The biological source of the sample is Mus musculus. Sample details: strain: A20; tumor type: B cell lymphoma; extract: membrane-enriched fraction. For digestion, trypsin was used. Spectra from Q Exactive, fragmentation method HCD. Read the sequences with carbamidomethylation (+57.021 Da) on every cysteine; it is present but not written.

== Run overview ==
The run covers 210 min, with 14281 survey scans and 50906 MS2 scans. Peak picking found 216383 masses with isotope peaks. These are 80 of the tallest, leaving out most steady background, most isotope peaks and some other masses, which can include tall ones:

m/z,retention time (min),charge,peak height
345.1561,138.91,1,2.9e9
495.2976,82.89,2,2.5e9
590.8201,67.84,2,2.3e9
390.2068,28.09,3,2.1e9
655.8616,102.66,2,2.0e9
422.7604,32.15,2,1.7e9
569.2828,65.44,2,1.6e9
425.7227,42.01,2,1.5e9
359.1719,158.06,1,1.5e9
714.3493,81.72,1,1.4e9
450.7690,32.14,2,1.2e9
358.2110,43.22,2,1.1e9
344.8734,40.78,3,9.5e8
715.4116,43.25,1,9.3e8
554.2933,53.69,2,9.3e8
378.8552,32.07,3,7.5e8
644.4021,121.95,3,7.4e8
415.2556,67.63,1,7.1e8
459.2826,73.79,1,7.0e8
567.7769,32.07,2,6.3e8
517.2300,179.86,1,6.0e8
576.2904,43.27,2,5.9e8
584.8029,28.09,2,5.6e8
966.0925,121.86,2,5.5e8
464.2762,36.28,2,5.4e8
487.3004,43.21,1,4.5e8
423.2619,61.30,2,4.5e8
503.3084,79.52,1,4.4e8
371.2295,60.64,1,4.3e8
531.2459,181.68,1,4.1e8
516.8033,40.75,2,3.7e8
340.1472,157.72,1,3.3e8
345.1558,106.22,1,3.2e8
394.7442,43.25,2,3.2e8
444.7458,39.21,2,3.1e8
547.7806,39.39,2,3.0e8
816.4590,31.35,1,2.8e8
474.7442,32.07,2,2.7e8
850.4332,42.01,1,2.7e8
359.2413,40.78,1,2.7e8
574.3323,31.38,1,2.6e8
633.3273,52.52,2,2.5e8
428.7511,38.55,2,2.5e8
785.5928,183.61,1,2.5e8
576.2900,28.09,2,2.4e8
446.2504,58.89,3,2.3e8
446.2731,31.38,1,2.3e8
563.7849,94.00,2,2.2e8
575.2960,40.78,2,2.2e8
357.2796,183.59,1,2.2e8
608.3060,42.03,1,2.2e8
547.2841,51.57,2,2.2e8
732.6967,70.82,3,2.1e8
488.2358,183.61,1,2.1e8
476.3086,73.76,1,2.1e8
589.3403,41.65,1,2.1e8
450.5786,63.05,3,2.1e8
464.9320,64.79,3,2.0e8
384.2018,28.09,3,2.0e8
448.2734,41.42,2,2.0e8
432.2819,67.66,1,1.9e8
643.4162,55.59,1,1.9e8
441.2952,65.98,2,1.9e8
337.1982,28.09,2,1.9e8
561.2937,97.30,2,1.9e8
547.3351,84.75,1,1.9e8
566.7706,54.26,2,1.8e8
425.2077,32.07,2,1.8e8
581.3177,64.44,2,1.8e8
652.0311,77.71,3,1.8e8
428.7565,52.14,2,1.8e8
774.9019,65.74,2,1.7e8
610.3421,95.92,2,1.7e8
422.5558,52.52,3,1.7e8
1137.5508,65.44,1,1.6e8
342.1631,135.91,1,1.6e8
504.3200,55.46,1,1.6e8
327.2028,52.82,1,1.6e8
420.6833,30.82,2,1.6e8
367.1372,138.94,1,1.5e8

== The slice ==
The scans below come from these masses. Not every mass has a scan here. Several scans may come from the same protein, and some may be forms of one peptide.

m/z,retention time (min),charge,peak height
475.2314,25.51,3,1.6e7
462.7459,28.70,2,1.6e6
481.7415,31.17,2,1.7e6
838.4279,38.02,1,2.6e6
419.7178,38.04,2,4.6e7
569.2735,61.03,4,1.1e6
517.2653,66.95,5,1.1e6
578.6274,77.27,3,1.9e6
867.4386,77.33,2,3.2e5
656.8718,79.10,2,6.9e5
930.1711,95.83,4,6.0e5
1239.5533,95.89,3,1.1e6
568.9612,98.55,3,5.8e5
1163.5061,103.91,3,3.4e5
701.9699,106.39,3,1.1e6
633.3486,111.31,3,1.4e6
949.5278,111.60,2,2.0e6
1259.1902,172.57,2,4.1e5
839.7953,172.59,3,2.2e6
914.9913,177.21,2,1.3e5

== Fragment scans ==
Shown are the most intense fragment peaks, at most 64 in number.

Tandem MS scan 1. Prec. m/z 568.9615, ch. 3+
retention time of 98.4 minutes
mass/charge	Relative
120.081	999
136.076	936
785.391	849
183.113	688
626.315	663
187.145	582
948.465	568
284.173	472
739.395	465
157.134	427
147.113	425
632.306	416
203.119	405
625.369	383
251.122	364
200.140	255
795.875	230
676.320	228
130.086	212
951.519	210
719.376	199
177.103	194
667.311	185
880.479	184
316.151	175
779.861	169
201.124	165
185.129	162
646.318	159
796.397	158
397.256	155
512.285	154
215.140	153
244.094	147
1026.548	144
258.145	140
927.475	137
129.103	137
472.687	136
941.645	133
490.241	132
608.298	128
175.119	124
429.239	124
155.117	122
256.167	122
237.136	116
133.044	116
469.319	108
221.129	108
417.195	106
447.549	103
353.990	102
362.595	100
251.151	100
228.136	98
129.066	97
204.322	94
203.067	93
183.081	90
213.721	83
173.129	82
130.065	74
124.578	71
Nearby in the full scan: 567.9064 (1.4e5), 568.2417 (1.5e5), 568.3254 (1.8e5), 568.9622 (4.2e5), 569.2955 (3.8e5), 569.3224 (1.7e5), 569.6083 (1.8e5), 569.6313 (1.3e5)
Peptide call: QVTLSDLYCLDLHK
ID confidence: very strong, 99%
From: Kelch domain-containing protein 4 (Klhdc4, Q921I2)
Peaks accounted for:
y1-H2O 129.103
y1-NH3 130.086
C(cam) immonium 133.044
Y immonium 136.076
y1 147.113
a2 200.140
b2 228.136
y2 284.173
internal LSD 316.151
y3 397.256
internal LSDL 429.239
y4 512.285
y5 625.369
b6-H2O 626.315
y10²⁺ 632.306
b7-H2O 739.395
y7 948.465

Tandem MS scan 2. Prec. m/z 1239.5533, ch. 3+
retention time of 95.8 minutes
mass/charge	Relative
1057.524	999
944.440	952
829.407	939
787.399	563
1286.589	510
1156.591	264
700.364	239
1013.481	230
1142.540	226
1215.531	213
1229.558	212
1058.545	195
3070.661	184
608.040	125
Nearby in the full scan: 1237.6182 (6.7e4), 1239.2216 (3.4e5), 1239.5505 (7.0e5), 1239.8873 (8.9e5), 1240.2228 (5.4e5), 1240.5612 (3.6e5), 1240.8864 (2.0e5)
Peptide call: ARTELESPEESGPPEDEEDAEDFVIDGGPEEAAAK picked at isotope +1
ID confidence: strong, 90%
From: Protein tyrosine phosphatase receptor type C-associated protein (Ptprcap, Q64697)
Peaks accounted for:
b6 700.364
b7 787.399
y9 829.407
y10 944.440
b9 1013.481
y11 1057.524
b10 1142.540
y12 1156.591
y23²⁺ 1215.531
b11 1229.558
b12 1286.589

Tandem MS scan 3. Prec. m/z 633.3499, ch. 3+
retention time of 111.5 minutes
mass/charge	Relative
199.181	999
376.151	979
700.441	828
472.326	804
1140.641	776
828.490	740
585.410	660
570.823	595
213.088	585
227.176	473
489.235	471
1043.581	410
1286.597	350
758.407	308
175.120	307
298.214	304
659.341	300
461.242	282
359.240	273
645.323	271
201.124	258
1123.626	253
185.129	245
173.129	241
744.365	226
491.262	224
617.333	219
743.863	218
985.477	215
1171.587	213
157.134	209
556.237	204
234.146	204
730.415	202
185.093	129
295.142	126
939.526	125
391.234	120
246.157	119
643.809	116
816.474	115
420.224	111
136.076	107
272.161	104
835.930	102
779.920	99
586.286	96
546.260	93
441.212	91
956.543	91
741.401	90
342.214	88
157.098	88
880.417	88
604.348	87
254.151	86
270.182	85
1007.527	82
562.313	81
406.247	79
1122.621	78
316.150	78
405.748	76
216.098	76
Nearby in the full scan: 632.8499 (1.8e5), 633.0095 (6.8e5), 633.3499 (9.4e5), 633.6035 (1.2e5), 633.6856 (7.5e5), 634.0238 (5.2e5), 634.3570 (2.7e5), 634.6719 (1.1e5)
Peptide call: LGVPDYIPSQQDILLAR
ID confidence: strong, 90%
From: Guanine nucleotide-binding protein subunit alpha-13 (Gna13, P27601)
Peaks accounted for:
Y immonium 136.076
internal GV 157.098
internal LA-CO 157.134
y1 175.120
internal PS 185.093
internal LA 185.129
internal IL-CO 199.181
internal PD 213.088
internal SQ 216.098
internal IL 227.176
y2 246.157
internal GVP 254.151
b3 270.182
internal LLA 298.214
y3-NH3 342.214
y3 359.240
internal PDY 376.151
y7-H2O²⁺ 405.748
y7-H2O²⁺ iso1 406.247
internal PSQQ 441.212
internal YIPS 461.242
y4 472.326
internal PDYI 489.235
internal PSQQD 556.237
y10-NH3²⁺ 562.313
y10²⁺ 570.823
y5 585.410
internal PDYIP 586.286
a6 617.333
b6 645.323
y6 700.441
a7 730.415
b7 758.407
y7 828.490
y8-NH3 939.526
y8 956.543
y9 1043.581
y10-H2O 1122.621
y10-NH3 1123.626
y10 1140.641

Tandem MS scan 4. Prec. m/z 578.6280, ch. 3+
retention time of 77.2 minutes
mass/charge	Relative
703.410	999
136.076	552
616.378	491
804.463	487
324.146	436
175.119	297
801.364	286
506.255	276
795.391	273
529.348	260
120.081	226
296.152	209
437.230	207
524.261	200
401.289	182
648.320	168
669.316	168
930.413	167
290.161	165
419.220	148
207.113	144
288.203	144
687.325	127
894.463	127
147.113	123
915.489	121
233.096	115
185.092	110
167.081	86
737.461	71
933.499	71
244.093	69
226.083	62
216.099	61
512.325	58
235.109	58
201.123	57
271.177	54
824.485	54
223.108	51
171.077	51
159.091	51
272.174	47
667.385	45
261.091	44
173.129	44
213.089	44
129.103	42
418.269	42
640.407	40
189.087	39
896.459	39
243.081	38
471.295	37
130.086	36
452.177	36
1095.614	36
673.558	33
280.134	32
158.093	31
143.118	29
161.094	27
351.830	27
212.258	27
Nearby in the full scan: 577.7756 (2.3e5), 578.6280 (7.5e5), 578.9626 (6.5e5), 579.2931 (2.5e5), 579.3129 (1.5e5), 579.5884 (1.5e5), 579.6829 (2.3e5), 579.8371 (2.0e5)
Peptide call: HWISYNETSSQLLR
ID confidence: very strong, 99%
From: Protein THEM6 (Them6, Q80ZW2)
Peaks accounted for:
Y immonium 136.076
y1-NH3 158.093
W immonium 159.091
internal TS-CO 161.094
internal TS-H2O 171.077
internal IS-CO 173.129
y1 175.119
internal TS 189.087
internal IS 201.123
internal SQ 216.099
internal NE-H2O 226.083
internal NE 244.093
y2-NH3 271.177
y2 288.203
a2 296.152
b2 324.146
y3 401.289
b3-H2O 419.220
b3 437.230
b4-H2O 506.255
y4-NH3 512.325
b4 524.261
y4 529.348
y5 616.378
b5-H2O 669.316
b5 687.325
y6 703.410
b6 801.364
y7 804.463
y8-H2O 915.489
b7 930.413
y8 933.499
Probable co-eluting peptide: EMVFDDTGLK, charge 2, m/z 577.78; its peaks: y1 147.113, b2 261.091, y4 418.269, y6 648.320, y7 795.391, y8 894.463

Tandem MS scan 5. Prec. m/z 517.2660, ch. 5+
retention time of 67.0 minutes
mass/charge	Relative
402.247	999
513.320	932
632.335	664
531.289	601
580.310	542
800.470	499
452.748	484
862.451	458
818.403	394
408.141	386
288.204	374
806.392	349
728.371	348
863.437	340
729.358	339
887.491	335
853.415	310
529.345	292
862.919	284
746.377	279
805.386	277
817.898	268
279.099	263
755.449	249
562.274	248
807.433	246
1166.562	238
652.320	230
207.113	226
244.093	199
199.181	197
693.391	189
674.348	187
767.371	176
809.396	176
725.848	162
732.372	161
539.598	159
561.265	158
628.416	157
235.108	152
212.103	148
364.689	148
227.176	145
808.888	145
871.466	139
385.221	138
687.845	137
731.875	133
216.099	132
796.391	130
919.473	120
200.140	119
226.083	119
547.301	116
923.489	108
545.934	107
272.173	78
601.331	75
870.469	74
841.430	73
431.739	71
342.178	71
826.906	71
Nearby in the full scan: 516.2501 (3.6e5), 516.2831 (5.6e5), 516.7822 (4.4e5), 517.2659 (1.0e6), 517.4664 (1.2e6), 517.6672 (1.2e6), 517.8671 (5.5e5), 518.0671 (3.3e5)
Peptide call: DQQQRPLYHHFTTAINTENIR
ID confidence: very strong, 99%
From: Guanine nucleotide-binding protein subunit alpha-13 (Gna13, P27601)
Peaks accounted for:
a2 216.099
b2-H2O 226.083
b2 244.093
y2 288.204
y6-H2O²⁺ 364.689
y3-NH3 385.221
y3 402.247
y4 531.289
y5 632.335
b10²⁺ 652.320
b11²⁺ 725.848
y6-H2O 728.371
y6-NH3 729.358
y6 746.377
b12-H2O²⁺ 767.371
b13-H2O²⁺ 817.898
b13-H2O²⁺ iso1 818.403
b13²⁺ 826.906
b14-H2O²⁺ 853.415
b9 1166.562

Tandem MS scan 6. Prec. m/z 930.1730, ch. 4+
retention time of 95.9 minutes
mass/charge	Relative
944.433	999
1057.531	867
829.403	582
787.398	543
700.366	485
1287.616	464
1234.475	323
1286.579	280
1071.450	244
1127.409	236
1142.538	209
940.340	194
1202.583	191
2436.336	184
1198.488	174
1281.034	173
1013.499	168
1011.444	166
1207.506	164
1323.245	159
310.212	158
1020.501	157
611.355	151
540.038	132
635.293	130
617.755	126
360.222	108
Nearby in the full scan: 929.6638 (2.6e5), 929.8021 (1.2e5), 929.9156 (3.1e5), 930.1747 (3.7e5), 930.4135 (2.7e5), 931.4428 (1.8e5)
Peptide call: ARTELESPEESGPPEDEEDAEDFVIDGGPEEAAAK picked at isotope +2
ID confidence: strong, 90%
From: Protein tyrosine phosphatase receptor type C-associated protein (Ptprcap, Q64697)
Peaks accounted for:
y4 360.222
b12-NH3²⁺ 635.293
b6 700.366
b7 787.398
y9 829.403
y10 944.433
b9 1013.499
y11 1057.531
b10 1142.538
b22-NH3²⁺ 1198.488
b12 1286.579

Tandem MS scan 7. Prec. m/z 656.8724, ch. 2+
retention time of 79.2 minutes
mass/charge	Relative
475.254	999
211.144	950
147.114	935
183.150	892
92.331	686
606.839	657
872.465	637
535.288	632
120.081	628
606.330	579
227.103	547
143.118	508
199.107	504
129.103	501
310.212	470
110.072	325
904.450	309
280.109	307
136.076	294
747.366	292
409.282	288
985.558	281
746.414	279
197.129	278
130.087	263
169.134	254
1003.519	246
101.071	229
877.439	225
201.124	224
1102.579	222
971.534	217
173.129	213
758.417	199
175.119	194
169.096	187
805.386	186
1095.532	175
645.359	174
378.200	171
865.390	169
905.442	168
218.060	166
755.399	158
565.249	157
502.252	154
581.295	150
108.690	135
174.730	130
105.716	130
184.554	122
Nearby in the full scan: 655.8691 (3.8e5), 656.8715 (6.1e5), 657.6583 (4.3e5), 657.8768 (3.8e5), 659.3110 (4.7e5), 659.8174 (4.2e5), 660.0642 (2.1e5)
Peptide call: PLVVVCGLPSSGK
ID confidence: very strong, 99%
From: Protein KTI12 homolog (Kti12, Q9D1R2)
Peaks accounted for:
y1-H2O 129.103
y1-NH3 130.087
y1 147.114
a2 183.150
b2 211.144
b3 310.212
y4 378.200
b4 409.282
y5 475.254
y7 645.359
y8 805.386
y9 904.450
y10 1003.519
y11 1102.579

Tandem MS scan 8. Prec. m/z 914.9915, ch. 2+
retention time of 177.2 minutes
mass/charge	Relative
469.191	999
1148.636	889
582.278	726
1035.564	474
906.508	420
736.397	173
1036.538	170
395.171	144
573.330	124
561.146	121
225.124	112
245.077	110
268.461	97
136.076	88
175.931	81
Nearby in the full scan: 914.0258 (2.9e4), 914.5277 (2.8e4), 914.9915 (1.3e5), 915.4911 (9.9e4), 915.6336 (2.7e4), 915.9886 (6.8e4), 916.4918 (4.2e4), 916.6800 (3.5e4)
Peptide call: (-17.03)-QLEDLVIEAVYADVLR
ID confidence: very strong, 99%
From: COP9 signalosome complex subunit 7a (Cops7a, Q9CZ04)
Peaks accounted for:
Y immonium 136.076
b2 225.124
internal ED 245.077
b4 469.191
y5 573.330
b5 582.278
y6 736.397
y8 906.508
y9 1035.564
y10 1148.636

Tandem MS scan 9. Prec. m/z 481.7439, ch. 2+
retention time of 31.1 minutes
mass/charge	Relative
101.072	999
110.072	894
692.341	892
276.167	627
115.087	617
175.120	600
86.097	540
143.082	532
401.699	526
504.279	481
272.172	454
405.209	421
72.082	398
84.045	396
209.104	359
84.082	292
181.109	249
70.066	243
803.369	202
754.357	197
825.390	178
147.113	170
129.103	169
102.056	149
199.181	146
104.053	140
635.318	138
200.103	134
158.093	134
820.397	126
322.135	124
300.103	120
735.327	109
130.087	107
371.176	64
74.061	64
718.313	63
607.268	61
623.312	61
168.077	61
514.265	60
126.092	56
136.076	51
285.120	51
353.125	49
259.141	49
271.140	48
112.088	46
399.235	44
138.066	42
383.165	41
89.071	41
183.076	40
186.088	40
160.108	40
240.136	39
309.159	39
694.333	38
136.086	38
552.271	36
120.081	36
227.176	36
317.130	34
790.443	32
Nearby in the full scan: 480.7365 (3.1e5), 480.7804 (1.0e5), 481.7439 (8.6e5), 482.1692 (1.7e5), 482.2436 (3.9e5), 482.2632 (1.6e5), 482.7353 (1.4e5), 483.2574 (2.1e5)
Peptide call: AAQGMVETR
ID confidence: very strong, 99%
From: Guanine nucleotide-binding protein subunit alpha-13 (Gna13, P27601)
Peaks accounted for:
V immonium 72.082
T immonium 74.061
E-H2O immonium 84.045
Q immonium 101.072
E immonium 102.056
M immonium 104.053
R-NH3 immonium 112.088
a2 115.087
b2 143.082
y1-NH3 158.093
y1 175.120
internal QG 186.088
internal AQ 200.103
y2-NH3 259.141
b3 271.140
y2 276.167
y5-H2O²⁺ 309.159
internal QGM 317.130
y7-H2O²⁺ 401.699
y3 405.209
y4 504.279
y5 635.318
y6 692.341
y7-NH3 803.369
y7 820.397

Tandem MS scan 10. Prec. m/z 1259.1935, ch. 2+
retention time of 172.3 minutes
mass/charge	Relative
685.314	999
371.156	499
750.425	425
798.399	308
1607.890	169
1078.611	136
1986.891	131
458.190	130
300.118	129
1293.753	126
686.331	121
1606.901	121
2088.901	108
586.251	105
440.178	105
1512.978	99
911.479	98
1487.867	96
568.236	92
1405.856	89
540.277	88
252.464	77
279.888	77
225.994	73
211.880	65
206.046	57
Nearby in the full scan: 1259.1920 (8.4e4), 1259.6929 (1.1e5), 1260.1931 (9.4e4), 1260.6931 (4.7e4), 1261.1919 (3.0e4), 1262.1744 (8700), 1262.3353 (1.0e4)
Peptide call: (+42.01)-ADAASQVLLGSGLTILSQPLMYVK
ID confidence: strong, 90%
From: Mitochondrial carrier homolog 2 (Mtch2, Q791V5)
Peaks accounted for:
b3 300.118
b4 371.156
b5-H2O 440.178
b5 458.190
y4 540.277
b6-H2O 568.236
b6 586.251
b7 685.314
y6 750.425
b8 798.399
b9 911.479
y9 1078.611
y15 1606.901

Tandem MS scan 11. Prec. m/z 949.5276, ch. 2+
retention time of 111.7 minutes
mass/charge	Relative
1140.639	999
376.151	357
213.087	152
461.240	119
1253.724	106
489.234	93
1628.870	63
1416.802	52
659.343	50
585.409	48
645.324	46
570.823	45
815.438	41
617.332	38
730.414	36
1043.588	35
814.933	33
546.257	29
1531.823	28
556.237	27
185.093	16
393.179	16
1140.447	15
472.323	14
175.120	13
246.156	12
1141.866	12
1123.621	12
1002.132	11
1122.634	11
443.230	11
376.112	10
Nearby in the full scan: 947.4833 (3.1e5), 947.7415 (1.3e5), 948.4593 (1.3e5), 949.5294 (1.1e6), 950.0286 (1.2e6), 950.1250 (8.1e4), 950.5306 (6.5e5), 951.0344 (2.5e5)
Same neutral mass as scan 3, in a different charge state and at about the same time. The peaks in common include scan 3's b6, y1, y2, y4, y5, y9, y10 and y10²⁺.
Peptide call: LGVPDYIPSQQDILLAR
ID confidence: very strong, 99%
From: Guanine nucleotide-binding protein subunit alpha-13 (Gna13, P27601)
Peaks accounted for:
y1 175.120
internal PS 185.093
internal PD 213.087
y2 246.156
internal PDY 376.151
internal YIPS 461.240
y4 472.323
internal PDYI 489.234
internal PSQQD 556.237
y10²⁺ 570.823
y5 585.409
a6 617.332
b6 645.324
y14²⁺ 814.933
y14²⁺ iso1 815.438
y9 1043.588
y10-H2O 1122.634
y10-NH3 1123.621
y10 1140.639
y11 1253.724
y12 1416.802
y13 1531.823
y14 1628.870

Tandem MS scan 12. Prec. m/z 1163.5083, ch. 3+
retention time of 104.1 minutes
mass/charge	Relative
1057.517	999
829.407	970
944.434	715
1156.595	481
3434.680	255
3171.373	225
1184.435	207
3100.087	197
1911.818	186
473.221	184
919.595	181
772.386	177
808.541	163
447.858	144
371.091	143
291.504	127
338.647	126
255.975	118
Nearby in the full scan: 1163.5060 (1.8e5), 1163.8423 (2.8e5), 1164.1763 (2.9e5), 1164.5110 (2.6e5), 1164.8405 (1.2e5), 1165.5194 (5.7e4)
Peptide call: TELESPEESGPPEDEEDAEDFVIDGGPEEAAAK
ID confidence: weak, 60%
From: Protein tyrosine phosphatase receptor type C-associated protein (Ptprcap, Q64697), if the peptide is right
Peaks accounted for:
b4 473.221
y8 772.386
y9 829.407
y10 944.434
y11 1057.517
y12 1156.595

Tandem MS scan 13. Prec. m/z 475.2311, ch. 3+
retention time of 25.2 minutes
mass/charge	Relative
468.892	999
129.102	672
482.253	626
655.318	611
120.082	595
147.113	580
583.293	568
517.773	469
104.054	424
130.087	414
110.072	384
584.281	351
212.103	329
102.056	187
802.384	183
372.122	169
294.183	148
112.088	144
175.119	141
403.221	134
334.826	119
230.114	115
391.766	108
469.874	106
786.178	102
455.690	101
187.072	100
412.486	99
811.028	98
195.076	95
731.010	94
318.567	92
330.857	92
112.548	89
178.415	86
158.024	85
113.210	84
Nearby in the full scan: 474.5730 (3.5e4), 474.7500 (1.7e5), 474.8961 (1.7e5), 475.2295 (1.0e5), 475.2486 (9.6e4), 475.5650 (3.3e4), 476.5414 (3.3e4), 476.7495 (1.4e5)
Peptide call: unidentified

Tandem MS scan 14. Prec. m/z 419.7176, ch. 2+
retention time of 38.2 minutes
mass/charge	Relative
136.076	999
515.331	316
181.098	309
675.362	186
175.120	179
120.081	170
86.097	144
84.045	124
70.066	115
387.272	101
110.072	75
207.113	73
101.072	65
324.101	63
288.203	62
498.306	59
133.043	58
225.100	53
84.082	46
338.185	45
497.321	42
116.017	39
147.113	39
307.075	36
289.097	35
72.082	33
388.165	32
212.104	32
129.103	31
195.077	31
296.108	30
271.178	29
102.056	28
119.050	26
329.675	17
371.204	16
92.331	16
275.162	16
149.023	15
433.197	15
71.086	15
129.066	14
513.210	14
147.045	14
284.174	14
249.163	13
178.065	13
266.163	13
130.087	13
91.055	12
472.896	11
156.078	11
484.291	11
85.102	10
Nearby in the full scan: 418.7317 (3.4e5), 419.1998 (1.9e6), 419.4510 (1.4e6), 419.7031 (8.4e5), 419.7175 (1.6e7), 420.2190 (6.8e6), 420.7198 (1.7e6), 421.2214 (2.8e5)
Peptide call: YCAGLVR
ID confidence: strong, 90%
From: GTPase Era, mitochondrial (Eral1, Q9CZU4)
Peaks accounted for:
V immonium 72.082
L/I immonium 86.097
internal AG-CO 101.072
internal AG 129.066
C(cam) immonium 133.043
Y immonium 136.076
y1 175.120
internal CAG 289.097
a2 296.108
b2 324.101
y6-NH3²⁺ 329.675
y6²⁺ 338.185
y3 387.272
y5-NH3 498.306
y5 515.331
y6 675.362

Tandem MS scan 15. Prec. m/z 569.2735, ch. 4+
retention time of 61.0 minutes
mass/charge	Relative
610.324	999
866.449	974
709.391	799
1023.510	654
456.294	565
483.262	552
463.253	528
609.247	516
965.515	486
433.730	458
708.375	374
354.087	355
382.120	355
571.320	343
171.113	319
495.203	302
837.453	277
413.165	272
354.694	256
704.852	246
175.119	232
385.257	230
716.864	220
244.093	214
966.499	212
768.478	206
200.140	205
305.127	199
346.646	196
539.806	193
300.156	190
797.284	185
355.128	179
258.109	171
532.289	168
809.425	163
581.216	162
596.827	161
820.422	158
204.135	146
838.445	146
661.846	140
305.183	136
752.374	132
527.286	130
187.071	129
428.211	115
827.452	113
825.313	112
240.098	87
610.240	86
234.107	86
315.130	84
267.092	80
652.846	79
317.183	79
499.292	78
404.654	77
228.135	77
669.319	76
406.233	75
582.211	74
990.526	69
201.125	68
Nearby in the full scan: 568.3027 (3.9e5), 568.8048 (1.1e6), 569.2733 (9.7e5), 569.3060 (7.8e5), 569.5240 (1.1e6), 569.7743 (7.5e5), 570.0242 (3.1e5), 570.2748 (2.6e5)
Peptide call: M(+15.99)HD(-18.01)LNTDQENLVGTHDAPIR
ID confidence: moderate, 80%
From: Mitotic checkpoint protein BUB3 (Bub3, Q9WVA3), if the peptide is right
Peaks accounted for:
y1 175.119
internal DA 187.071
internal LN-CO 200.140
internal LN 228.135
internal QE-H2O 240.098
internal DQ 244.093
internal QE 258.109
b2-H2O 267.092
b5²⁺ 305.127
b6-H2O²⁺ 346.646
y6²⁺ 354.694
b3 382.120
y3 385.257
b7-NH3²⁺ 404.654
b7²⁺ 413.165
y8²⁺ 433.730
y4 456.294
y9²⁺ 483.262
b4 495.203
y10²⁺ 539.806
y5 571.320
y11²⁺ 596.827
b5 609.247
y6 708.375
y13-NH3²⁺ 716.864
y7 809.425
y8 866.449
y9 965.515

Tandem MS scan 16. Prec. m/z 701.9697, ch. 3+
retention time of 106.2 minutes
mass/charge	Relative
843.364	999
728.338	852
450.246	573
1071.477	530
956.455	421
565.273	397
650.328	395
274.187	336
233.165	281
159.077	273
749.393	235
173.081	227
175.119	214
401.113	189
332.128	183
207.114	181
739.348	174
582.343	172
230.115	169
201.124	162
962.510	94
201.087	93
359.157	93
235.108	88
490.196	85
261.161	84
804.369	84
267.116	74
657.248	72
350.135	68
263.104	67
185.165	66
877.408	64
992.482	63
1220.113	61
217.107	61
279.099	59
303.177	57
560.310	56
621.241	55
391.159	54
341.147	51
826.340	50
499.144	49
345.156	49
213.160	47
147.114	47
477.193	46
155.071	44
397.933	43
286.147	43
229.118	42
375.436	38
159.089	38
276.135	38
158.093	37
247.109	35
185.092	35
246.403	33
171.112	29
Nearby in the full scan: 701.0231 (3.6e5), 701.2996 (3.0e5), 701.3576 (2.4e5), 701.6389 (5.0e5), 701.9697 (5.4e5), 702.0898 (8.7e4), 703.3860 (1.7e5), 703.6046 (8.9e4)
Peptide call: no reliable match
Seems to contain ions of: SAAEMYGSSFDLDYDFQR, charge 3, m/z 701.30; its peaks: b2 159.077, y1 175.119, b3 230.115, y2 303.177, b4 359.157, y3 450.246, b5 490.196, y4 565.273, y5 728.338, y6 843.364, y8 1071.477

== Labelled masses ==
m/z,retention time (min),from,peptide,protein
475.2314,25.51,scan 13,unlabelled,-
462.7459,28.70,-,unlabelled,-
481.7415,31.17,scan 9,AAQGMVETR,Gna13
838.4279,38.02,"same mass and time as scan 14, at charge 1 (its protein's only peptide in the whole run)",YCAGLVR,Eral1 (rests on one peptide)
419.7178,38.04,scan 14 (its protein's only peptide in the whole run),YCAGLVR,Eral1 (rests on one peptide)
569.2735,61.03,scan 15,M(+15.99)HD(-18.01)LNTDQENLVGTHDAPIR (uncertain),"Bub3, if the peptide is right"
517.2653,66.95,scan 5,DQQQRPLYHHFTTAINTENIR,Gna13
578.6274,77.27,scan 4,HWISYNETSSQLLR,Them6
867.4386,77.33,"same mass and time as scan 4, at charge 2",HWISYNETSSQLLR,Them6
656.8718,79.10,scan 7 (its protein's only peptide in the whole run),PLVVVCGLPSSGK,Kti12 (rests on one peptide)
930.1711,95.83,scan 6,ARTELESPEESGPPEDEEDAEDFVIDGGPEEAAAK picked at isotope +2,Ptprcap
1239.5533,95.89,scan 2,ARTELESPEESGPPEDEEDAEDFVIDGGPEEAAAK picked at isotope +1,Ptprcap
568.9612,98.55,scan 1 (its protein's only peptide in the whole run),QVTLSDLYCLDLHK,Klhdc4 (rests on one peptide)
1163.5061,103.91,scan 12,TELESPEESGPPEDEEDAEDFVIDGGPEEAAAK (uncertain),"Ptprcap, if the peptide is right"
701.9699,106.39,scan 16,unlabelled,-
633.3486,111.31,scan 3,LGVPDYIPSQQDILLAR,Gna13
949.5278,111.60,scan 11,LGVPDYIPSQQDILLAR,Gna13
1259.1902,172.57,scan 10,(+42.01)-ADAASQVLLGSGLTILSQPLMYVK,Mtch2
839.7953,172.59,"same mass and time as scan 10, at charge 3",(+42.01)-ADAASQVLLGSGLTILSQPLMYVK,Mtch2
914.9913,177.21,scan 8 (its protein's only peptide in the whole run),(-17.03)-QLEDLVIEAVYADVLR,Cops7a (rests on one peptide)

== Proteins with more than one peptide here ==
- Scans 3, 5, 9 and 11: 3 peptides of Guanine nucleotide-binding protein subunit alpha-13 (Gna13, P27601). These scans cover residues 132-140, 184-200 and 336-356 of its 377 residues.